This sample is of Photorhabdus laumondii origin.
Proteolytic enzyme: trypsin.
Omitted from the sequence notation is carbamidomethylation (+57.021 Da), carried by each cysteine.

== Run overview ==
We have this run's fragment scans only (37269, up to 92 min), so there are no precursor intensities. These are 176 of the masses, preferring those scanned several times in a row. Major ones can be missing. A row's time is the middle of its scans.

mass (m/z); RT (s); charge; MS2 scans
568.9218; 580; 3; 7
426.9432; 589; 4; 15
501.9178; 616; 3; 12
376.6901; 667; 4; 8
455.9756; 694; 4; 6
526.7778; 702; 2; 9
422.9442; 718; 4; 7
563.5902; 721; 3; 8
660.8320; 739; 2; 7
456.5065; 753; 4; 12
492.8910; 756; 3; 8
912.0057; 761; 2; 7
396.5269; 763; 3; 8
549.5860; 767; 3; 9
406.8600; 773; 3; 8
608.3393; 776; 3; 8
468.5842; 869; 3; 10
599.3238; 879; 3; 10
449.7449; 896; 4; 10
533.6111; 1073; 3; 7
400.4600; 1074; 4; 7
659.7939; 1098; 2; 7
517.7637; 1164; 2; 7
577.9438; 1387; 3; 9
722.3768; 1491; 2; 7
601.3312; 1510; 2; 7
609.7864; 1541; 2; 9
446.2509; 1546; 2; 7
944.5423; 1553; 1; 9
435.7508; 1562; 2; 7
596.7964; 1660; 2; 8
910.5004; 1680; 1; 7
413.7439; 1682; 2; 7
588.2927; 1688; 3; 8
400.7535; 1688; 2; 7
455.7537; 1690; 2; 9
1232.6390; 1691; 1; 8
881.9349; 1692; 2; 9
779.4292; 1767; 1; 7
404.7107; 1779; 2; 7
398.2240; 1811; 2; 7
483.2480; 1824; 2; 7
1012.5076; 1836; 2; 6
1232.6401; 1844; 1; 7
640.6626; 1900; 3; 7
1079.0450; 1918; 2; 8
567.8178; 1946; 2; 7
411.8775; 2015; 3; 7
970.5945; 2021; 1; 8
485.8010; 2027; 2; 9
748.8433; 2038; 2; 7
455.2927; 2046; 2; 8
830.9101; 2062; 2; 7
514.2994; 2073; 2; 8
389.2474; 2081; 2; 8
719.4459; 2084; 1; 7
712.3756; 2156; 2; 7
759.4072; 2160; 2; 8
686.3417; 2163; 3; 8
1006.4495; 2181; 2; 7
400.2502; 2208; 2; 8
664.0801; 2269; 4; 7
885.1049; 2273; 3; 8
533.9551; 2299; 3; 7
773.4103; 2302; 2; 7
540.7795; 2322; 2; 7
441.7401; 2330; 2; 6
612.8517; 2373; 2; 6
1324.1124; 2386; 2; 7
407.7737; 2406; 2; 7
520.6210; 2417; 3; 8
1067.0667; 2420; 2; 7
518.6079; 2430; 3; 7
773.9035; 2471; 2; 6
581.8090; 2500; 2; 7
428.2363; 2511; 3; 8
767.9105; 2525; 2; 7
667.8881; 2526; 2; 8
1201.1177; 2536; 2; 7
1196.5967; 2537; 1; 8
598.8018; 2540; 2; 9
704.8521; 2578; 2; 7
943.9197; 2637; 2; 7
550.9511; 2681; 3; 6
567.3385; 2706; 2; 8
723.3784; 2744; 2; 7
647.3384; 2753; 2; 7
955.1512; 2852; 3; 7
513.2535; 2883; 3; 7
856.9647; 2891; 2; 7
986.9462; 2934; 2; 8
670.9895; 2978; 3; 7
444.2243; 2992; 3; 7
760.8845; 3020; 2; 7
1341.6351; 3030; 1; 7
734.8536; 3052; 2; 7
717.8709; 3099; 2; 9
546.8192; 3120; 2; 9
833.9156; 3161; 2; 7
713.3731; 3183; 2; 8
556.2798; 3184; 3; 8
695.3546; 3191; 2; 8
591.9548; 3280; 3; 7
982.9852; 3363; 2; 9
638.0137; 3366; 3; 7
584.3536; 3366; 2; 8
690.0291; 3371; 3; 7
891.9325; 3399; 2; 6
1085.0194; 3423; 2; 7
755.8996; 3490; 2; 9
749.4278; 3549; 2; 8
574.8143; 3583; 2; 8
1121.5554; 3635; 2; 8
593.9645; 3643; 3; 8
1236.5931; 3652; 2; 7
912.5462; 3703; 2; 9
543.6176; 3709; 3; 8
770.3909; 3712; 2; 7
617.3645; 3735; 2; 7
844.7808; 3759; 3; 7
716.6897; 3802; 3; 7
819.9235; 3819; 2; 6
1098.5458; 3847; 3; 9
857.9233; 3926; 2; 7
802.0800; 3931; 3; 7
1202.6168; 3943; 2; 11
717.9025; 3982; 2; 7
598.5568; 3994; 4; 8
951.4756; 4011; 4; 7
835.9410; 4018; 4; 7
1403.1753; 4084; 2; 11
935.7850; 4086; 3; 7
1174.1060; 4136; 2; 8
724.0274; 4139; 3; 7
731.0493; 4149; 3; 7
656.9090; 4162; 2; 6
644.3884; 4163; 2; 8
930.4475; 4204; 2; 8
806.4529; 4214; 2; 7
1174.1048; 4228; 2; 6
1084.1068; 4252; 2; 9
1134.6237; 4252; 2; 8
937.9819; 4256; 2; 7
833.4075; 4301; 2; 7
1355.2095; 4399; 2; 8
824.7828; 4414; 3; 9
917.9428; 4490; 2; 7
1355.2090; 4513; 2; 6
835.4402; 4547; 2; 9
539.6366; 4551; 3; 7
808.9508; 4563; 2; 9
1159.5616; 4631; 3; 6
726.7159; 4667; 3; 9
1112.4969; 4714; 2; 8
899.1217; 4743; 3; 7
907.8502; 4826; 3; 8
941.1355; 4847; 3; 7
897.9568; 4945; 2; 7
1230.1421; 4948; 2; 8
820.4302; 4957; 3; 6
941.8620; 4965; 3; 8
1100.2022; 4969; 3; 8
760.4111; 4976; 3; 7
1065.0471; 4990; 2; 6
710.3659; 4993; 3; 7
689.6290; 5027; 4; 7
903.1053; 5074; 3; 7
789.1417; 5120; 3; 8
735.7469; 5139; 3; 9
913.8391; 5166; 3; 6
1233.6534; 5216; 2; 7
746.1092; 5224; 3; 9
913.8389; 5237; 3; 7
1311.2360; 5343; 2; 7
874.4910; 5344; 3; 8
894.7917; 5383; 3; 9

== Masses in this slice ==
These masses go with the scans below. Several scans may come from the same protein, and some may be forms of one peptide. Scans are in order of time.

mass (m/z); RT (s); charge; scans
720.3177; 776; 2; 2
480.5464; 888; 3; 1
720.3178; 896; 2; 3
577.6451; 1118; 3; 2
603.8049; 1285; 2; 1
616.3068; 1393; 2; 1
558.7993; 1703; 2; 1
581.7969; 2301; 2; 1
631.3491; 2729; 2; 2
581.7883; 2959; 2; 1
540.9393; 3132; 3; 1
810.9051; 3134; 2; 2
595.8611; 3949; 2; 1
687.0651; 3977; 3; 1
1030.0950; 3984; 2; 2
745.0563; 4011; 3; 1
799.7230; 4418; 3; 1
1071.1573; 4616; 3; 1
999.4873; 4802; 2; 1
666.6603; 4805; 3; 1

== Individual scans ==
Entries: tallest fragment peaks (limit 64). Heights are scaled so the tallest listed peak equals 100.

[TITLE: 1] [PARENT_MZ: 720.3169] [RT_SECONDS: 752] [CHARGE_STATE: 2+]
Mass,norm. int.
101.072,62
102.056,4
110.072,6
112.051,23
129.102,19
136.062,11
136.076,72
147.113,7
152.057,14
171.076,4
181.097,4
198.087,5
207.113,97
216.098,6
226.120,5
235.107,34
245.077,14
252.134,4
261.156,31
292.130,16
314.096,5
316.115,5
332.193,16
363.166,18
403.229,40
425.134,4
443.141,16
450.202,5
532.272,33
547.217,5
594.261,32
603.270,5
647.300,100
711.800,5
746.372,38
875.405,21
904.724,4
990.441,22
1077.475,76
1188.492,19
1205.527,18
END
Peaks accounted for: Imm-Q at 101.072; Imm-E at 102.056; y1-H2O at 129.102; Imm-Y at 136.076; y1 at 147.113; int. QS-H2O at 198.087; a2 at 207.113; int. QS at 216.098; b2 at 235.107; int. DE at 245.077; y2 at 261.156; int. YQ at 292.130; int. DEA at 316.115; y3 at 332.193; b3 at 363.166; y4 at 403.229; b4 at 450.202; y5 at 532.272; b5-H2O at 547.217; y11-H2O^2+ at 594.261; y11^2+ at 603.270; y6 at 647.300; prec-NH3^2+ at 711.800; y7 at 746.372; y8 at 875.405; y9 at 990.441; y10 at 1077.475; y11-NH3 at 1188.492; y11 at 1205.527
Matches:
- AYQSDEVDEAANK, high, 99%

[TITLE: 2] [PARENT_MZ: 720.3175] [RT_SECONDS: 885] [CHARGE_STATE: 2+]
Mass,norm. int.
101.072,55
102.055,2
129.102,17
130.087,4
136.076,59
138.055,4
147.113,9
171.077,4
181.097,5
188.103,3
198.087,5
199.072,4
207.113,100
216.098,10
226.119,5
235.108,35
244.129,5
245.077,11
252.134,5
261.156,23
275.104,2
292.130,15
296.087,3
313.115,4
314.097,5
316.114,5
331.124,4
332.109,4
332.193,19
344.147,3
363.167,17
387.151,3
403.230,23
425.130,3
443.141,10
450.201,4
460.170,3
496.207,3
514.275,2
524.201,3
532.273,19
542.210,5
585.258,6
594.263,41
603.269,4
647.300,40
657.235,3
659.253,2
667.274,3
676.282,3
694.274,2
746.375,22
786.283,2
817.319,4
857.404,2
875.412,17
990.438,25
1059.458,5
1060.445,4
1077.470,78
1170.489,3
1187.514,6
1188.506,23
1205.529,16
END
The same precursor as scan 1, but 2 min later. Shared peaks include that scan's y5, y6, y7, y8, y9, y10, y11 and y11^2+.
Peaks accounted for: Imm-Q at 101.072; Imm-E at 102.055; y1-H2O at 129.102; y1-NH3 at 130.087; Imm-Y at 136.076; y1 at 147.113; int. QS-CO at 188.103; int. QS-H2O at 198.087; a2 at 207.113; int. QS at 216.098; b2 at 235.108; y2-NH3 at 244.129; int. DE at 245.077; y2 at 261.156; int. YQ at 292.130; int. QSD-H2O at 313.115; int. SDE-H2O at 314.097; int. DEA at 316.114; int. QSD at 331.124; int. SDE at 332.109; y3 at 332.193; int. DEV at 344.147; b3 at 363.167; int. DEAA at 387.151; y4 at 403.230; b4 at 450.201; int. QSDE at 460.170; y5 at 532.273; y11-H2O^2+ at 594.263; y11^2+ at 603.269; y6 at 647.300; b6 at 694.274; y7 at 746.375; y8-H2O at 857.404; y8 at 875.412; y9 at 990.438; y10-H2O at 1059.458; y10-NH3 at 1060.445; y10 at 1077.470; y11-H2O at 1187.514; y11-NH3 at 1188.506; y11 at 1205.529
Matches:
- AYQSDEVDEAANK, high, 99%

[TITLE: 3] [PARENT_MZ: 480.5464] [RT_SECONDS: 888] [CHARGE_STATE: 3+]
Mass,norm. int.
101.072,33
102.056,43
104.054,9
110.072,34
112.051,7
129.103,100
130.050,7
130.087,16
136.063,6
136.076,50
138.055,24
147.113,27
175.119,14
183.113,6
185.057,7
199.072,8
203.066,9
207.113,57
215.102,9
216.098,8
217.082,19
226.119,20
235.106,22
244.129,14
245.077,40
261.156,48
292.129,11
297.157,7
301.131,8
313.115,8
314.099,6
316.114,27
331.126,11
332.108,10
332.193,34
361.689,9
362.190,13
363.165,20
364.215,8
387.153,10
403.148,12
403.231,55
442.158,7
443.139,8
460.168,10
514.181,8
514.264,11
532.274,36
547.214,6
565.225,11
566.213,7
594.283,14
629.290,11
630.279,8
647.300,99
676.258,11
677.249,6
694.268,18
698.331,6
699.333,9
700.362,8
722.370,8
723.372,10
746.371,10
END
Same neutral mass as scan 1, at another charge, but 2 min later. Shared peaks include that scan's b3, y1, y2, y3, y4, y5, y6 and y7.
Peaks accounted for: Imm-Q at 101.072; Imm-E at 102.056; y1-H2O at 129.103; y1-NH3 at 130.087; Imm-Y at 136.076; y1 at 147.113; int. SD-H2O at 185.057; int. SD at 203.066; a2 at 207.113; int. VD at 215.102; int. QS at 216.098; int. DE-CO at 217.082; b2 at 235.106; y2-NH3 at 244.129; int. DE at 245.077; y2 at 261.156; int. YQ at 292.129; int. QSD-H2O at 313.115; int. SDE-H2O at 314.099; int. DEA at 316.114; int. QSD at 331.126; int. SDE at 332.108; y3 at 332.193; b3 at 363.165; int. DEAA at 387.153; y4 at 403.231; int. QSDE at 460.168; y5-H2O at 514.264; y5 at 532.274; b5-H2O at 547.214; b5 at 565.225; y6-H2O at 629.290; y6-NH3 at 630.279; y6 at 647.300; b6-H2O at 676.258; b6-NH3 at 677.249; b6 at 694.268; y7 at 746.371
Matches:
- AYQSDEVDEAANK, high, 99%

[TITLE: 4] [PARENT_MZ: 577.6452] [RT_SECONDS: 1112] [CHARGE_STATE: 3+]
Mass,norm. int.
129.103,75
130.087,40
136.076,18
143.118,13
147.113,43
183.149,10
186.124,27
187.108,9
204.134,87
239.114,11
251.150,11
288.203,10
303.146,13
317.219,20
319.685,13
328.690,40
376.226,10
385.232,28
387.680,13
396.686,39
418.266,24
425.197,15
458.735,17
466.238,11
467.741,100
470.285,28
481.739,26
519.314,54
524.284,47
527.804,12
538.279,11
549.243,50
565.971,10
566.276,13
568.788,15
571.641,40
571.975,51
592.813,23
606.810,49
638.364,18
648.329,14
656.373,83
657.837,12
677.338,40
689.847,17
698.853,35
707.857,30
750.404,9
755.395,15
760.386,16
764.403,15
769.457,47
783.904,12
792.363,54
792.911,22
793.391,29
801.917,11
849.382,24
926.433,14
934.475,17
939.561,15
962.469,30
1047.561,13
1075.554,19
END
Peaks accounted for: -
Matches: no confident match

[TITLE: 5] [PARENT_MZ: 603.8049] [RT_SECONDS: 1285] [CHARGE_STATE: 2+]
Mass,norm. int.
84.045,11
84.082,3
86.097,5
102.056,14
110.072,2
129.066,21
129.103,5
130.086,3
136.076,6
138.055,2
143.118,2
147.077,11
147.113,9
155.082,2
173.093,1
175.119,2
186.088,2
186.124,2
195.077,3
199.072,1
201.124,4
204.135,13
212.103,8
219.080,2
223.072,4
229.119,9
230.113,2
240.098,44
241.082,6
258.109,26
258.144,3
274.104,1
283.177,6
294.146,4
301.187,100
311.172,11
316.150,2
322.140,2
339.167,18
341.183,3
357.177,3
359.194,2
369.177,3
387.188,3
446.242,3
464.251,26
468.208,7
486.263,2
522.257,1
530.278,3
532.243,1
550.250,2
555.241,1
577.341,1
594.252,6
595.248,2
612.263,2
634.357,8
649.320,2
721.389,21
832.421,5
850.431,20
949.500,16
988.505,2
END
Peaks accounted for: Imm-E-H2O at 84.045; Imm-K-NH3 at 84.082; Imm-L/I at 86.097; a1 at 102.056; y1-H2O at 129.103; y1-NH3 at 130.086; Imm-Y at 136.076; y1 at 147.113; int. PG at 155.082; y2-H2O at 186.124; int. VE-CO at 201.124; y2 at 204.135; int. VE at 229.119; a2 at 230.113; b2-H2O at 240.098; b2-NH3 at 241.082; b2 at 258.109; int. SGI at 258.144; int. ESG at 274.104; y3-H2O at 283.177; y3 at 301.187; int. VES at 316.150; b3-H2O at 339.167; b3 at 357.177; int. ESGI at 387.188; y4-H2O at 446.242; y4 at 464.251; b4-H2O at 468.208; y10-H2O^2+ at 530.278; b5-H2O at 555.241; y5 at 577.341; b6-H2O at 612.263; y6 at 634.357; y7 at 721.389; y8-H2O at 832.421; y8 at 850.431; y9 at 949.500
Matches:
- EQVESGIYPGK, high, 99%

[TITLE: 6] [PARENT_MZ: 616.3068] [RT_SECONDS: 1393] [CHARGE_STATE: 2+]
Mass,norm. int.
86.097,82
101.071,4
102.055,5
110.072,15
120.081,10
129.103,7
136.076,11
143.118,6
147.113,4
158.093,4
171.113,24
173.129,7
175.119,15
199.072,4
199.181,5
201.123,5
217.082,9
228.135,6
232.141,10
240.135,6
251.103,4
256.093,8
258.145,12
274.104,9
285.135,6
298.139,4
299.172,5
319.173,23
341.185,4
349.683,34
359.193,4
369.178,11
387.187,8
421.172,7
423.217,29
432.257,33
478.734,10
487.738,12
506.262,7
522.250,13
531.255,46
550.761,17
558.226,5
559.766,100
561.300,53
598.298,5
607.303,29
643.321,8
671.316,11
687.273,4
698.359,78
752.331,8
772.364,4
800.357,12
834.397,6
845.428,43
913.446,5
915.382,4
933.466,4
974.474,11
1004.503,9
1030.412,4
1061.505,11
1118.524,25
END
Peaks accounted for: Imm-L/I at 86.097; Imm-E at 102.055; Imm-H at 110.072; Imm-F at 120.081; a2 at 143.118; y1-NH3 at 158.093; b2 at 171.113; int. LS-CO at 173.129; y1 at 175.119; int. SE-H2O at 199.072; int. LS at 201.123; int. SE at 217.082; y2 at 232.141; b3-H2O at 240.135; int. GSE-H2O at 256.093; b3 at 258.145; int. GSE at 274.104; int. FH at 285.135; y3 at 319.173; y6^2+ at 349.683; a4 at 359.193; b4-H2O at 369.178; b4 at 387.187; int. GSEF at 421.172; y7^2+ at 423.217; y4 at 432.257; y8-H2O^2+ at 478.734; y8^2+ at 487.738; y9-H2O^2+ at 522.250; y9^2+ at 531.255; y10-H2O^2+ at 550.761; y10^2+ at 559.766; y5 at 561.300; prec-H2O^2+ at 607.303; a6 at 643.321; b6 at 671.316; y6 at 698.359; a7 at 772.364; b7 at 800.357; y7 at 845.428; b8 at 913.446; y8 at 974.474; y9 at 1061.505; y10 at 1118.524
Matches:
- IGSEFHELSGR, high, 99%

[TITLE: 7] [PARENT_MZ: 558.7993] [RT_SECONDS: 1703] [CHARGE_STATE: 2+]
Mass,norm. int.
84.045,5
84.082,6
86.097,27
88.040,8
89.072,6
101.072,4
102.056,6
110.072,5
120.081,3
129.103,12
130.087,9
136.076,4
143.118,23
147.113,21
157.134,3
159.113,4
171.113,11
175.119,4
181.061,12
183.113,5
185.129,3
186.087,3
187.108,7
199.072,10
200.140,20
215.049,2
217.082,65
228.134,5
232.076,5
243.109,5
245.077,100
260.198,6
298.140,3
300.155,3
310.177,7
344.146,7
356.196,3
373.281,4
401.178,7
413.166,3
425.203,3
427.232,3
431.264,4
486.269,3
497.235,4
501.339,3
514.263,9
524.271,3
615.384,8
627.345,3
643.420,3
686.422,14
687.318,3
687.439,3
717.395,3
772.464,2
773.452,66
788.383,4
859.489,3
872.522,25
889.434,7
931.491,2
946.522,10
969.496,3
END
Peaks accounted for: Imm-E-H2O at 84.045; Imm-K-NH3 at 84.082; Imm-L/I at 86.097; a1 at 88.040; Imm-Q at 101.072; Imm-E at 102.056; y1-H2O at 129.103; y1-NH3 at 130.087; y1 at 147.113; int. VS-CO at 159.113; int. AN at 186.087; int. VS at 187.108; a2 at 217.082; int. NQ at 243.109; b2 at 245.077; y2 at 260.198; b3 at 344.146; int. NQL at 356.196; y3 at 373.281; int. SANQ at 401.178; b4-H2O at 413.166; int. ANQL at 427.232; y4 at 501.339; y5 at 615.384; y6 at 686.422; y7 at 773.452; y8 at 872.522
Matches:
- DEVSANQLIK, high, 99%
Likely co-fragmented peptide: AVSSELVNVAK, charge 2, m/z 558.82; its peaks: b2 at 171.113; y4 at 431.264; y6 at 643.420; y7 at 772.464; y8 at 859.489; y9 at 946.522

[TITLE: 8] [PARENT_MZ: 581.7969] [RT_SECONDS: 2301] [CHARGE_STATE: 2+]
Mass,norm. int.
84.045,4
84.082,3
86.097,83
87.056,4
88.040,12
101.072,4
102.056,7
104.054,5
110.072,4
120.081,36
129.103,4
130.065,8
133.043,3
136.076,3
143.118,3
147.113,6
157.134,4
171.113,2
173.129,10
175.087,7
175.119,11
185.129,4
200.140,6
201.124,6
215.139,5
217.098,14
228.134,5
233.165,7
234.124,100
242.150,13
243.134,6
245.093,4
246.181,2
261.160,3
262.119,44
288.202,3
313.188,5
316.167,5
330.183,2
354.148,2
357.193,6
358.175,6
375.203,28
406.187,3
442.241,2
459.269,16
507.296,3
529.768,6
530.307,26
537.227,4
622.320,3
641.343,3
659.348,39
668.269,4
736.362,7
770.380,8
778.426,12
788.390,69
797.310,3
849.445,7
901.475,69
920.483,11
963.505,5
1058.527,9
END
Peaks accounted for: Imm-E-H2O at 84.045; Imm-L/I at 86.097; a1 at 87.056; Imm-E at 102.056; Imm-F at 120.081; y1 at 175.119; int. NI-CO at 200.140; int. LE-CO at 215.139; int. NI at 228.134; int. FL-CO at 233.165; a2 at 234.124; int. LE at 243.134; b2-NH3 at 245.093; int. FL at 261.160; b2 at 262.119; y2 at 288.202; b3-H2O at 357.193; b3-NH3 at 358.175; b3 at 375.203; y4-NH3 at 442.241; y4 at 459.269; y5 at 530.307; y6-H2O at 641.343; y6 at 659.348; y7-H2O at 770.380; y7 at 788.390; y8 at 901.475
Matches:
- NFLEEAGNIR, high, 99%

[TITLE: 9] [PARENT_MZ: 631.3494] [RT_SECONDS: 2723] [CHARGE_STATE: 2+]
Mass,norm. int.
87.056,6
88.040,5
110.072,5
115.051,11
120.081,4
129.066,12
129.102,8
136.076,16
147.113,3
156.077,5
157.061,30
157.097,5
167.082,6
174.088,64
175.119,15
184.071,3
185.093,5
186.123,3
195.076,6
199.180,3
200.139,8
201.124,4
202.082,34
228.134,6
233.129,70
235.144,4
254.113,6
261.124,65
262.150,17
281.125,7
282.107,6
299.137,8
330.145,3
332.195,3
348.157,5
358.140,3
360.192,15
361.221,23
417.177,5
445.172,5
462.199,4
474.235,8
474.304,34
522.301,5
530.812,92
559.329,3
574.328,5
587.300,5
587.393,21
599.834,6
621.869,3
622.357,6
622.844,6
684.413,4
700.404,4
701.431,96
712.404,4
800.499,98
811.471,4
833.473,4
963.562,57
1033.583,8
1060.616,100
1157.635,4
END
Peaks accounted for: a1 at 87.056; Imm-Y at 136.076; int. SP-CO at 157.097; int. SP-H2O at 167.082; a2 at 174.088; y1 at 175.119; b2-H2O at 184.071; int. SP at 185.093; int. NL-CO at 200.139; b2 at 202.082; int. NL at 228.134; int. PY-CO at 233.129; int. PY at 261.124; y2 at 262.150; b3-H2O at 281.125; b3-NH3 at 282.107; b3 at 299.137; int. SPY-H2O at 330.145; int. SPY at 348.157; int. PYV at 360.192; y3 at 361.221; b4-NH3 at 445.172; b4 at 462.199; int. PYVN at 474.235; y4 at 474.304; y9-NH3^2+ at 522.301; y9^2+ at 530.812; y10^2+ at 574.328; y5 at 587.393; int. PYVNLL at 700.404; y6 at 701.431; y7 at 800.499; y8 at 963.562; y9 at 1060.616
Matches:
- NSPYVNLLVSR, high, 99%

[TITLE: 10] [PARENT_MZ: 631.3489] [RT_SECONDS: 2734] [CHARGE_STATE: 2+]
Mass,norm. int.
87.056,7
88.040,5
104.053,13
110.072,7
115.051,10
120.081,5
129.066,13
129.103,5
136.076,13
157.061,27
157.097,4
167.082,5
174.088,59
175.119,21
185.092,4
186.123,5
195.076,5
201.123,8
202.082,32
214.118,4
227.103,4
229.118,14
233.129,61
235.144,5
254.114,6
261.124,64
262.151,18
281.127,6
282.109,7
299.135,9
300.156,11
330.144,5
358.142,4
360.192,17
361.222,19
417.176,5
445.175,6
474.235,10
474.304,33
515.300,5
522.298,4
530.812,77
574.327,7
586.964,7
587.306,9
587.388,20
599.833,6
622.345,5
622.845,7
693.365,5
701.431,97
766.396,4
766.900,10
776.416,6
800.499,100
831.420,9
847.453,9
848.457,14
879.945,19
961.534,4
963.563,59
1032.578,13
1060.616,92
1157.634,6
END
The same precursor as scan 9 and at about the same time. Recurring here: scan 9's y4, y5, y6, y7, y8, y9, y9^2+ and y10^2+.
Peaks accounted for: a1 at 87.056; Imm-Y at 136.076; int. SP-CO at 157.097; int. SP-H2O at 167.082; a2 at 174.088; y1 at 175.119; int. SP at 185.092; int. VN-CO at 186.123; b2 at 202.082; int. VN at 214.118; int. PY-CO at 233.129; int. PY at 261.124; y2 at 262.151; b3-H2O at 281.127; b3-NH3 at 282.109; b3 at 299.135; int. PYV at 360.192; y3 at 361.222; b4-NH3 at 445.175; int. PYVN at 474.235; y4 at 474.304; y9-NH3^2+ at 522.298; y9^2+ at 530.812; y10^2+ at 574.327; y5 at 587.388; prec-H2O^2+ at 622.345; prec-H2O^2+ iso1 at 622.845; y6 at 701.431; y7 at 800.499; y8 at 963.563; y9 at 1060.616
Matches:
- NSPYVNLLVSR, high, 99%

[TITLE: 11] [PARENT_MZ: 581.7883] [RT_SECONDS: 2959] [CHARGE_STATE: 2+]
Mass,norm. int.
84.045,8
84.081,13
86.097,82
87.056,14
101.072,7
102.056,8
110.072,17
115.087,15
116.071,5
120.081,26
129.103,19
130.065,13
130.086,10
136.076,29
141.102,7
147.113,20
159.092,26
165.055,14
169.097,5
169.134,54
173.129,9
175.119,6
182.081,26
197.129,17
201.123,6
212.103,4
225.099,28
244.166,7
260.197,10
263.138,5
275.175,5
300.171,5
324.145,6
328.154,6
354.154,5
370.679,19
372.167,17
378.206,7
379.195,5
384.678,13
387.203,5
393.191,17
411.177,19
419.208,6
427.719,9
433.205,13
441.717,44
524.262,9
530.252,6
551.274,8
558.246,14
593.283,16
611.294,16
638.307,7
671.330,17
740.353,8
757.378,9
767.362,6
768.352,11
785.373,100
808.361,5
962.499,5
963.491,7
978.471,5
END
Peaks accounted for: Imm-L/I at 86.097; Imm-N at 87.056; Imm-H at 110.072; Imm-F at 120.081; Imm-Y at 136.076; Imm-W at 159.092; int. PV-CO at 169.134; y1 at 182.081; int. PV at 197.129; int. NP at 212.103; int. SH at 225.099; y2-H2O at 263.138; int. WL at 300.171; int. HW at 324.145; b3-H2O at 354.154; b3 at 372.167; y3 at 378.206; b6-NH3^2+ at 384.678; b6^2+ at 393.191; int. SHW at 411.177; b7-NH3^2+ at 433.205; b7^2+ at 441.717; int. SHWL at 524.262; a4 at 530.252; int. HWLN at 551.274; b4 at 558.246; b5 at 671.330; a6 at 757.378; b6-H2O at 767.362; b6-NH3 at 768.352; b6 at 785.373; b8-H2O at 963.491
Matches:
- FSHWLNPVY, high, 99%

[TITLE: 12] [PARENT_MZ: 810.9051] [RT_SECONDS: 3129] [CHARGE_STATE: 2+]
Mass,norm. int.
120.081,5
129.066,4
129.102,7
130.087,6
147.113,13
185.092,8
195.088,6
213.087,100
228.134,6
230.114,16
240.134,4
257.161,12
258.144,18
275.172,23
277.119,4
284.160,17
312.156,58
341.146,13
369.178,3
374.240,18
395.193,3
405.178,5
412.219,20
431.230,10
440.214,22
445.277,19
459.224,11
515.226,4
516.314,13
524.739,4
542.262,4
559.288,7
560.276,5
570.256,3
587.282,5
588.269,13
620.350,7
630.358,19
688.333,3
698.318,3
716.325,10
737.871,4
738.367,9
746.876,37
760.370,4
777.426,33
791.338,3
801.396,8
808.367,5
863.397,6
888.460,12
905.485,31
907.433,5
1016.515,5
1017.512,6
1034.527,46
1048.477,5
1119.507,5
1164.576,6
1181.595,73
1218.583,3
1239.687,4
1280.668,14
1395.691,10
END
Peaks accounted for: Imm-F at 120.081; b2 at 129.066; y1-H2O at 129.102; y1-NH3 at 130.087; y1 at 147.113; int. PD-CO at 185.092; int. PD at 213.087; int. VQ at 228.134; y2-H2O at 257.161; y2-NH3 at 258.144; y2 at 275.172; int. FE at 277.119; int. PDV at 312.156; b4 at 341.146; y3 at 374.240; int. FEQ at 405.178; a5 at 412.219; b5 at 440.214; y4 at 445.277; int. PDVF at 459.224; y5 at 516.314; a6 at 559.288; b6 at 587.282; int. PDVFE at 588.269; y6 at 630.358; a7 at 688.333; b7-H2O at 698.318; b7 at 716.325; y13-H2O^2+ at 737.871; y13-NH3^2+ at 738.367; y13^2+ at 746.876; y7 at 777.426; y8-NH3 at 888.460; y8 at 905.485; y9-H2O at 1016.515; y9-H2O iso1 at 1017.512; y9 at 1034.527; y10-NH3 at 1164.576; y10 at 1181.595; y11 at 1280.668; y12 at 1395.691
Matches:
- GAPDVFEQFNAAVQK, high, 99%

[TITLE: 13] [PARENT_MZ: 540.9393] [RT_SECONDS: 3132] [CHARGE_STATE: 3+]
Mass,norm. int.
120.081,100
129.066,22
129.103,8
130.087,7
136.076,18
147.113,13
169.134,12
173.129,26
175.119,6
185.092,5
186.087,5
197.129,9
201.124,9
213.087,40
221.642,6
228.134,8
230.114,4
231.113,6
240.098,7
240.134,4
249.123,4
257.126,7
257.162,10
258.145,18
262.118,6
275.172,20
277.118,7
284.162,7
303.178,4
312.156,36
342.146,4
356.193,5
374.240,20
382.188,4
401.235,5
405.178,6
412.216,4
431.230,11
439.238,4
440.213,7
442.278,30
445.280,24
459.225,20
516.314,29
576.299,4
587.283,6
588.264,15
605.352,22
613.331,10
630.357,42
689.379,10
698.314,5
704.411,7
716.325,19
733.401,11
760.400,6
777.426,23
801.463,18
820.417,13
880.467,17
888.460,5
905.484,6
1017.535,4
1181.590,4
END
Same neutral mass as scan 12, in a different charge state and at about the same time. Recurring here: that scan's y2, y3, y4, y5, y6, y7, y8 and y10.
Peaks accounted for: Imm-F at 120.081; b2 at 129.066; y1-H2O at 129.103; y1-NH3 at 130.087; y1 at 147.113; int. PD-CO at 185.092; int. NA at 186.087; int. PD at 213.087; int. VQ at 228.134; int. FE-CO at 249.123; int. NAA at 257.126; y2-H2O at 257.162; y2-NH3 at 258.145; int. FN at 262.118; y2 at 275.172; int. FE at 277.118; int. PDV at 312.156; int. NAAV at 356.193; y3 at 374.240; int. FEQ at 405.178; a5 at 412.216; b5 at 440.213; y4 at 445.280; int. PDVF at 459.225; y5 at 516.314; b6 at 587.283; int. PDVFE at 588.264; y6-NH3 at 613.331; y6 at 630.357; b7-H2O at 698.314; b7 at 716.325; y7-NH3 at 760.400; y7 at 777.426; y8-NH3 at 888.460; y8 at 905.484; y10 at 1181.590
Matches:
- GAPDVFEQFNAAVQK, high, 99%
Likely co-fragmented peptide: FPHPPLMPVYPVAR, charge 3, m/z 540.96; its peaks: y1 at 175.119; b3 at 382.188; y4 at 442.278; b5 at 576.299; b6 at 689.379; y6 at 704.411; y7 at 801.463; b7 at 820.417

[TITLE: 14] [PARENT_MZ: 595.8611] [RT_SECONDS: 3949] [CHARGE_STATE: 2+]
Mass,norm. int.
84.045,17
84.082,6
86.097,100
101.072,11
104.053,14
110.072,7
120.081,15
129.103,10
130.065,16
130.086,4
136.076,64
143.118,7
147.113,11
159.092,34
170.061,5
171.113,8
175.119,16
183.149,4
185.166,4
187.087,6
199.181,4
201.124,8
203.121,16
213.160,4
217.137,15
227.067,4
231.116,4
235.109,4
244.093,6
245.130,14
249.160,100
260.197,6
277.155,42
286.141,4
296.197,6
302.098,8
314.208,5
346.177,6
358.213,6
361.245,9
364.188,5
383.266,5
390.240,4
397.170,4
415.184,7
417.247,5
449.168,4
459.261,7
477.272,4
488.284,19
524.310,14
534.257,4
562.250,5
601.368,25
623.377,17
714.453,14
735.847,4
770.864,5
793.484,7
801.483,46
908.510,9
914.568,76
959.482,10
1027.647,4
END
Peaks accounted for: Imm-E-H2O at 84.045; Imm-L/I at 86.097; Imm-Y at 136.076; y1 at 175.119; int. LS at 201.124; a2 at 249.160; b2 at 277.155; int. ILS-H2O at 296.197; int. ILS at 314.208; b3 at 390.240; y3 at 417.247; b4-H2O at 459.261; b4 at 477.272; y4 at 488.284; y5 at 601.368; y6 at 714.453; y7 at 801.483; y8 at 914.568; y9 at 1027.647
Matches:
- YILSLIALER, high, 99%

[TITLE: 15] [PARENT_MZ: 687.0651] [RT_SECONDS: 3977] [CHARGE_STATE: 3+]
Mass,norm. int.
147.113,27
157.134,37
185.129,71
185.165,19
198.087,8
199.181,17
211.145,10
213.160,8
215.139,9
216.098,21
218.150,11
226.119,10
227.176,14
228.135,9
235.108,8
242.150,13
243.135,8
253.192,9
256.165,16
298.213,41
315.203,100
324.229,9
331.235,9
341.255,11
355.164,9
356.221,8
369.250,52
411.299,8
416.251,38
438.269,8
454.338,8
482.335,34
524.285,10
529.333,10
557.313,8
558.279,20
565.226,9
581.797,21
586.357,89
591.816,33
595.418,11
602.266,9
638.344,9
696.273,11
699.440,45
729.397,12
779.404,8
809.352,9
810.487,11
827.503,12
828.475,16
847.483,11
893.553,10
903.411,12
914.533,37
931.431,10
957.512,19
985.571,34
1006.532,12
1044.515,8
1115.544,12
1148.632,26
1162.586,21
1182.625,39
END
Peaks accounted for: y1 at 147.113; a2 at 157.134; b2 at 185.129; int. NT-H2O at 198.087; int. II-CO at 199.181; int. LT at 215.139; int. NT at 216.098; y2 at 218.150; int. II at 227.176; int. IN at 228.135; int. YA at 235.108; y5-H2O^2+ at 256.165; b3 at 298.213; y3 at 315.203; a4 at 341.255; b4 at 369.250; int. LAII at 411.299; y4 at 416.251; a5 at 454.338; b5 at 482.335; y5 at 529.333; y6 at 586.357; b6 at 595.418; y7 at 699.440; y8 at 827.503; b9-H2O at 893.553; y9 at 914.533; y10 at 985.571; y11 at 1148.632
Matches:
- IALAIINTTYASQIGLTPAK, high, 99%
Likely co-fragmented peptide: LQLAMPLLPQEVQQQGIR, charge 3, m/z 688.06; its peaks: b2 at 242.150; b5 at 557.313; y6 at 729.397; y7 at 828.475; y8 at 957.512; y10 at 1182.625

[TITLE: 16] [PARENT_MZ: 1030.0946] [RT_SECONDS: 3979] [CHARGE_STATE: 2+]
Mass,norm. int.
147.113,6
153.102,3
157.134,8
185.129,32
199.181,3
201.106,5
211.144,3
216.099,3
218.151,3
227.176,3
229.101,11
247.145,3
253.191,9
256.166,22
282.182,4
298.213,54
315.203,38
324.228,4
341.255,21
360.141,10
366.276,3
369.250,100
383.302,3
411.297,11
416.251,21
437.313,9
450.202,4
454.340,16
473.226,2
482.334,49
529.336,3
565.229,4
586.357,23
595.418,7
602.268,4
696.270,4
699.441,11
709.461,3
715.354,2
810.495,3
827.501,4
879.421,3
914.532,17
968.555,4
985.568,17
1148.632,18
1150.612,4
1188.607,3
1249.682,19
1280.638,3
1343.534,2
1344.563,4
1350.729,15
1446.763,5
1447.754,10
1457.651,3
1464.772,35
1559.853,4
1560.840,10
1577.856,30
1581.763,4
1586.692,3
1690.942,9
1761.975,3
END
Same neutral mass as scan 15, in a different charge state and at about the same time. The peaks in common include scan 15's y4, y5, y6, y7, y8, y9, y10 and y11.
Peaks accounted for: y1 at 147.113; a2 at 157.134; b2 at 185.129; int. II-CO at 199.181; int. NT at 216.099; y2 at 218.151; int. II at 227.176; int. ALA at 256.166; b3 at 298.213; y3 at 315.203; a4 at 341.255; b4 at 369.250; int. LAII at 411.297; y4 at 416.251; int. YASQ at 450.202; a5 at 454.340; b5 at 482.334; y5 at 529.336; y6 at 586.357; b6 at 595.418; y7 at 699.441; b7 at 709.461; y8 at 827.501; y9 at 914.532; y10 at 985.568; y11 at 1148.632; y12 at 1249.682; y13 at 1350.729; y14-H2O at 1446.763; y14-NH3 at 1447.754; y14 at 1464.772; y15-H2O at 1559.853; y15-NH3 at 1560.840; y15 at 1577.856; y16 at 1690.942; y17 at 1761.975
Matches:
- IALAIINTTYASQIGLTPAK, high, 99%

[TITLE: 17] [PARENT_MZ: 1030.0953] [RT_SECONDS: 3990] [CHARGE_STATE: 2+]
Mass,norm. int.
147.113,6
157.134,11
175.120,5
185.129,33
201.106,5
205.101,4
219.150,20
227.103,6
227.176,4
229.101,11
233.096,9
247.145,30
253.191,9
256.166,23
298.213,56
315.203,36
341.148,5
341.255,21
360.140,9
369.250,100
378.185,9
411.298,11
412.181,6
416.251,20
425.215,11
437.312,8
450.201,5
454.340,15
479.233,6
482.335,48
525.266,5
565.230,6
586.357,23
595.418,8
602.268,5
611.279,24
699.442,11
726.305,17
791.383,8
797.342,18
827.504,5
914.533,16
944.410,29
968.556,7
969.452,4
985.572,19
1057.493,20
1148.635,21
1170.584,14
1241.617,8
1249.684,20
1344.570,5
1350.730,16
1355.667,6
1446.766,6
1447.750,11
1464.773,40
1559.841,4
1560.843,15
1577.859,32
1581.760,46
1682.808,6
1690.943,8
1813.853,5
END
Same precursor as scan 16 and at about the same time. Recurring here: scan 16's y9, y10, y11, y12, y13, y14, y15 and y16.
Peaks accounted for: y1 at 147.113; a2 at 157.134; b2 at 185.129; int. II at 227.176; int. ALA at 256.166; b3 at 298.213; y3 at 315.203; a4 at 341.255; b4 at 369.250; int. LAII at 411.298; y4 at 416.251; int. YASQ at 450.201; a5 at 454.340; b5 at 482.335; y6 at 586.357; b6 at 595.418; y7 at 699.442; y8 at 827.504; y9 at 914.533; y10 at 985.572; y11 at 1148.635; y12 at 1249.684; y13 at 1350.730; y14-H2O at 1446.766; y14-NH3 at 1447.750; y14 at 1464.773; y15-H2O at 1559.841; y15-NH3 at 1560.843; y15 at 1577.859; y16 at 1690.943
Matches:
- IALAIINTTYASQIGLTPAK, high, 99%
Likely co-fragmented peptide: FVMTPENALLFANADSYR, charge 2, m/z 1030.00; its peaks: y1 at 175.120; b2 at 247.145; b3 at 378.185; y3 at 425.215; b4 at 479.233; y5 at 611.279

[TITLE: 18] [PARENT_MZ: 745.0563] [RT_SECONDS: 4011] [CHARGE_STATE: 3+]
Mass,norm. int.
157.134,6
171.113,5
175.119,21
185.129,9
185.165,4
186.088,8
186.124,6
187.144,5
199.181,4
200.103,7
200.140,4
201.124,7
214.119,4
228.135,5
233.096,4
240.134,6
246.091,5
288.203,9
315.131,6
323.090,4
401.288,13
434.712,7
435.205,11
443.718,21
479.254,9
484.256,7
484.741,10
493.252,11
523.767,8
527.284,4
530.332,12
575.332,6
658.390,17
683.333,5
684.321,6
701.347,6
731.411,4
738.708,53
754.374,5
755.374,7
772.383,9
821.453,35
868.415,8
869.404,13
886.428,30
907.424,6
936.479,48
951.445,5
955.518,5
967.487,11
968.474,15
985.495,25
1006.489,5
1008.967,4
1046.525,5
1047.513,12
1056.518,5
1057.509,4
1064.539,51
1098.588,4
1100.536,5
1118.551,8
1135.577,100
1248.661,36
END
Peaks accounted for: int. IA-CO at 157.134; y1 at 175.119; int. IA at 185.129; int. AN at 186.088; int. NV-CO at 186.124; int. AQ at 200.103; int. SI at 201.124; int. NV at 214.119; b2-NH3 at 240.134; y2 at 288.203; int. AQD at 315.131; y3 at 401.288; b8-H2O^2+ at 434.712; b8-NH3^2+ at 435.205; b8^2+ at 443.718; b9-NH3^2+ at 484.741; b9^2+ at 493.252; y8-H2O^2+ at 523.767; y4 at 530.332; y5 at 658.390; b6-H2O at 683.333; b6-NH3 at 684.321; b6 at 701.347; b7-H2O at 754.374; b7 at 772.383; y6 at 821.453; b8-H2O at 868.415; b8-NH3 at 869.404; b8 at 886.428; y7 at 936.479; b9-H2O at 967.487; b9-NH3 at 968.474; b9 at 985.495; y8-H2O at 1046.525; y8-NH3 at 1047.513; y8 at 1064.539; b10 at 1098.588; y9-NH3 at 1118.551; y9 at 1135.577; y10 at 1248.661
Matches:
- QKEDSIANVIAQDYQEIIR, high, 99%

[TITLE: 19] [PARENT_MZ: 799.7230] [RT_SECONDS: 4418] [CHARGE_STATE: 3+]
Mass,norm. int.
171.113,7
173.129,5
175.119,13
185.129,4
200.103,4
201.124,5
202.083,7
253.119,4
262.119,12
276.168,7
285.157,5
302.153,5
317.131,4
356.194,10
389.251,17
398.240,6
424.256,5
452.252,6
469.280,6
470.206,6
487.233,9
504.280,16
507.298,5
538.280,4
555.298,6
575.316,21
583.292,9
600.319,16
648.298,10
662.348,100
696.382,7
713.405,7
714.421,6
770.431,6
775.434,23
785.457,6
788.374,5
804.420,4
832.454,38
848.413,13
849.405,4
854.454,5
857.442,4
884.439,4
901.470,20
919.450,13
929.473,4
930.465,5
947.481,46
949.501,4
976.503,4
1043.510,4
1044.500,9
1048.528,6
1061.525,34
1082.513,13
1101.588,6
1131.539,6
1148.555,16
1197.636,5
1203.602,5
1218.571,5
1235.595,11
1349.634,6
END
Peaks accounted for: b2 at 171.113; int. IS-CO at 173.129; y1 at 175.119; int. IS at 201.124; int. NS at 202.083; int. FN at 262.119; y2 at 276.168; int. GLN at 285.157; int. MLG at 302.153; int. NAM at 317.131; int. GLNA at 356.194; y3 at 389.251; b4 at 398.240; b5-NH3 at 452.252; b5 at 469.280; y4 at 504.280; y5 at 575.316; b6-NH3 at 583.292; b6 at 600.319; y6 at 662.348; b7-NH3 at 696.382; b7 at 713.405; b8 at 770.431; y7 at 775.434; y8 at 832.454; b9-NH3 at 884.439; b9 at 901.470; y9-H2O at 929.473; y9-H2O iso1 at 930.465; y9 at 947.481; y10-H2O at 1043.510; y10-NH3 at 1044.500; b10 at 1048.528; y10 at 1061.525; y11-NH3 at 1131.539; y11 at 1148.555; y12-NH3 at 1218.571; y12 at 1235.595; y13 at 1349.634
Matches:
- IGLNAMLGMFNSSNN[+0.9840]GISADLTR, high, 99%

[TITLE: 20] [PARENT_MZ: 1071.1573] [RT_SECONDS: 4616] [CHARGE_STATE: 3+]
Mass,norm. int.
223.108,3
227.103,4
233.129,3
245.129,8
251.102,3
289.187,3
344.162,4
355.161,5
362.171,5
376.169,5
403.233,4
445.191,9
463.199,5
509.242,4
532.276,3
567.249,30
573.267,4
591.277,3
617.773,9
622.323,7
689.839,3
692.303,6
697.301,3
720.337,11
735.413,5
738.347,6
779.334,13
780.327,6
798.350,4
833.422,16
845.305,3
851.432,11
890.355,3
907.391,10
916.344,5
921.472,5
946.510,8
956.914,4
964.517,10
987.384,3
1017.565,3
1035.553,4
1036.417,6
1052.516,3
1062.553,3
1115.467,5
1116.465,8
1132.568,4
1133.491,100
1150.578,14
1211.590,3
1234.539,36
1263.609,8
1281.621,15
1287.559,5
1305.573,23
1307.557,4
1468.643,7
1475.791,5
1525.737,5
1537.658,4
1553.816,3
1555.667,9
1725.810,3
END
Peaks accounted for: int. SY-CO at 223.108; int. PE at 227.103; int. PF at 245.129; int. SY at 251.102; y3 at 289.187; int. TPY-H2O at 344.162; int. PEQ at 355.161; int. TPY at 362.171; int. MPF at 376.169; y4 at 403.233; y8-H2O^2+ at 445.191; int. PFMS at 463.199; int. PYTF at 509.242; y5 at 532.276; y10^2+ at 567.249; b6-H2O at 573.267; b6 at 591.277; y11^2+ at 617.773; int. PYTFI at 622.323; y6 at 692.303; int. PFMSYA at 697.301; b7-H2O at 720.337; int. PYTFII at 735.413; b7 at 738.347; y7 at 779.334; y7 iso1 at 780.327; b8-H2O at 833.422; b8 at 851.432; y8 at 907.391; b9-H2O at 946.510; y17-H2O^2+ at 956.914; b9 at 964.517; b10 at 1035.553; y10-H2O at 1115.467; y10-NH3 at 1116.465; b11-H2O at 1132.568; y10 at 1133.491; b11 at 1150.578; y11 at 1234.539; b12-H2O at 1263.609; b12 at 1281.621; y12-H2O at 1287.559; y12 at 1305.573; y13 at 1468.643; b14 at 1525.737; y14-H2O at 1537.658; y14 at 1555.667; b16-H2O at 1725.810
Matches:
- AGTPYTFIIADMPFMSYATPEQSCENAAK, high, 99%

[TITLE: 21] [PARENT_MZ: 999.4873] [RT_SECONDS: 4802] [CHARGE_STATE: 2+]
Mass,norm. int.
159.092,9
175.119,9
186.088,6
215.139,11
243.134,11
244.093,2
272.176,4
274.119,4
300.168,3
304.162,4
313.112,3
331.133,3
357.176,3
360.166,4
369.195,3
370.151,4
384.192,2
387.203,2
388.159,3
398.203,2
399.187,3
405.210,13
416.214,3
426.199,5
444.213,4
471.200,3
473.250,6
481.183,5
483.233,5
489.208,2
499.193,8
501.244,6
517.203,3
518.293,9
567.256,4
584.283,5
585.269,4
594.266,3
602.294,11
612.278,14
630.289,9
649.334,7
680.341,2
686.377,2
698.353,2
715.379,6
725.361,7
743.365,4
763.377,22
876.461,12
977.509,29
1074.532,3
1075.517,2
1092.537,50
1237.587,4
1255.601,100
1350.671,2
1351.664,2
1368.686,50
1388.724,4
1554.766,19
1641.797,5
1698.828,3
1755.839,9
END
Peaks accounted for: Imm-W at 159.092; y1 at 175.119; a2 at 215.139; b2 at 243.134; int. EGG at 244.093; int. WL-CO at 272.176; int. SW at 274.119; int. WL at 300.168; y2 at 304.162; b4 at 357.176; y3-H2O at 387.203; int. GGSW at 388.159; y3 at 405.210; a5 at 416.214; b5-H2O at 426.199; b5 at 444.213; y4 at 518.293; a6 at 602.294; b6-H2O at 612.278; b6 at 630.289; y5 at 649.334; b7-H2O at 725.361; y6 at 763.377; y7 at 876.461; y8 at 977.509; y9-H2O at 1074.532; y9-NH3 at 1075.517; y9 at 1092.537; y10-H2O at 1237.587; y10 at 1255.601; y11-H2O at 1350.671; y11-NH3 at 1351.664; y11 at 1368.686; y12 at 1554.766; y13 at 1641.797; y14 at 1698.828; y15 at 1755.839
Matches:
- LEGGSWLYDTINMLTER, high, 99%

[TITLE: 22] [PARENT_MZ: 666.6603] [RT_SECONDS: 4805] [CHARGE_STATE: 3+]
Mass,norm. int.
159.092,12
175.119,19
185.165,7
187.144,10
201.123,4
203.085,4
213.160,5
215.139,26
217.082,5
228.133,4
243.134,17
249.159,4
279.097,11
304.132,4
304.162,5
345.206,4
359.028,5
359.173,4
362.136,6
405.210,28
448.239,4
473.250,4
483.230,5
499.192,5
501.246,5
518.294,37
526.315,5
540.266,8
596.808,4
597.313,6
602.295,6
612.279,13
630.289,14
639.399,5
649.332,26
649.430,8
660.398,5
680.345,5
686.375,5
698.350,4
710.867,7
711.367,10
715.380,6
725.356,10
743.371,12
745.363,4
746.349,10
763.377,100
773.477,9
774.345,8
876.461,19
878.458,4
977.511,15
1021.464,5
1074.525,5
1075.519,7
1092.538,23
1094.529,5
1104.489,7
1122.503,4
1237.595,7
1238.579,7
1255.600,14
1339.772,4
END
Same neutral mass as scan 21, in a different charge state and at about the same time. The peaks in common include that scan's y3, y4, y5, y6, y7, y8, y9 and y10.
Peaks accounted for: Imm-W at 159.092; y1 at 175.119; a2 at 215.139; int. DT at 217.082; int. IN at 228.133; b2 at 243.134; int. YD at 279.097; y2 at 304.162; int. INM at 359.173; y3 at 405.210; y4 at 518.294; a6 at 602.295; b6-H2O at 612.279; b6 at 630.289; y5 at 649.332; a7 at 715.380; b7-H2O at 725.356; b7 at 743.371; y6-H2O at 745.363; y6-NH3 at 746.349; y6 at 763.377; y7 at 876.461; y8 at 977.511; b9 at 1021.464; y9-H2O at 1074.525; y9-NH3 at 1075.519; y9 at 1092.538; a10 at 1094.529; b10 at 1122.503; y10-H2O at 1237.595; y10-NH3 at 1238.579; y10 at 1255.600
Matches:
- LEGGSWLYDTINMLTER, high, 99%

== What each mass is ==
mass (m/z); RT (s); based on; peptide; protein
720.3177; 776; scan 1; AYQSDEVDEAANK; Lipoprotein (A0A6L9JT83)
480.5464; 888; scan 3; AYQSDEVDEAANK; Lipoprotein (A0A6L9JT83)
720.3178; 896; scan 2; AYQSDEVDEAANK; Lipoprotein (A0A6L9JT83)
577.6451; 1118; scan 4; unassigned; -
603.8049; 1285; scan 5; EQVESGIYPGK; panB
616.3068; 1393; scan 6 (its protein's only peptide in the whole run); IGSEFHELSGR; Diacylglycerol kinase (A0A6L9JN71) (rests on one peptide)
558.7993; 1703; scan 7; DEVSANQLIK; panB
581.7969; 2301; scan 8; NFLEEAGNIR; panB
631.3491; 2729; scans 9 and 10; NSPYVNLLVSR; Lipoprotein (A0A6L9JT83)
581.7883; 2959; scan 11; FSHWLNPVY; ilvE
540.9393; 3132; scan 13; GAPDVFEQFNAAVQK; lrp
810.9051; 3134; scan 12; GAPDVFEQFNAAVQK; lrp
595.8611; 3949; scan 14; YILSLIALER; hflD
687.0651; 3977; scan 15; IALAIINTTYASQIGLTPAK; Lipoprotein (A0A6L9JT83)
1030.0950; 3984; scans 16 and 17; IALAIINTTYASQIGLTPAK; Lipoprotein (A0A6L9JT83)
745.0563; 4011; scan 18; QKEDSIANVIAQDYQEIIR; ilvE
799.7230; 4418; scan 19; IGLNAMLGMFNSSNN[+0.9840]GISADLTR; hflD
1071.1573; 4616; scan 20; AGTPYTFIIADMPFMSYATPEQSCENAAK; panB
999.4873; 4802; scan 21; LEGGSWLYDTINMLTER; panB
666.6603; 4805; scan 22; LEGGSWLYDTINMLTER; panB

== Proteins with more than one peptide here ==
- Scans 1, 2, 3, 9, 10, 15, 16 and 17: 3 peptides of Lipoprotein (GPY51_13010, A0A6L9JT83). These scans cover residues 196-215, 224-234 and 249-261 of its 271 residues.
- Scans 5, 7, 8, 20, 21 and 22: 5 peptides of 3-methyl-2-oxobutanoate hydroxymethyltransferase (panB, Q7N869). These scans cover residues 74-102, 113-129, 156-165, 231-240 and 248-258 of its 263 residues.
- Scans 11 and 18: 2 peptides of Branched-chain-amino-acid aminotransferase (ilvE, A0A6L9JM35). These scans cover residues 283-301 and 307-315 of its 315 residues.
- Scans 14 and 19: 2 peptides of High frequency lysogenization protein HflD homolog (hflD, Q7N3B4). These scans cover residues 64-96 of its 208 residues.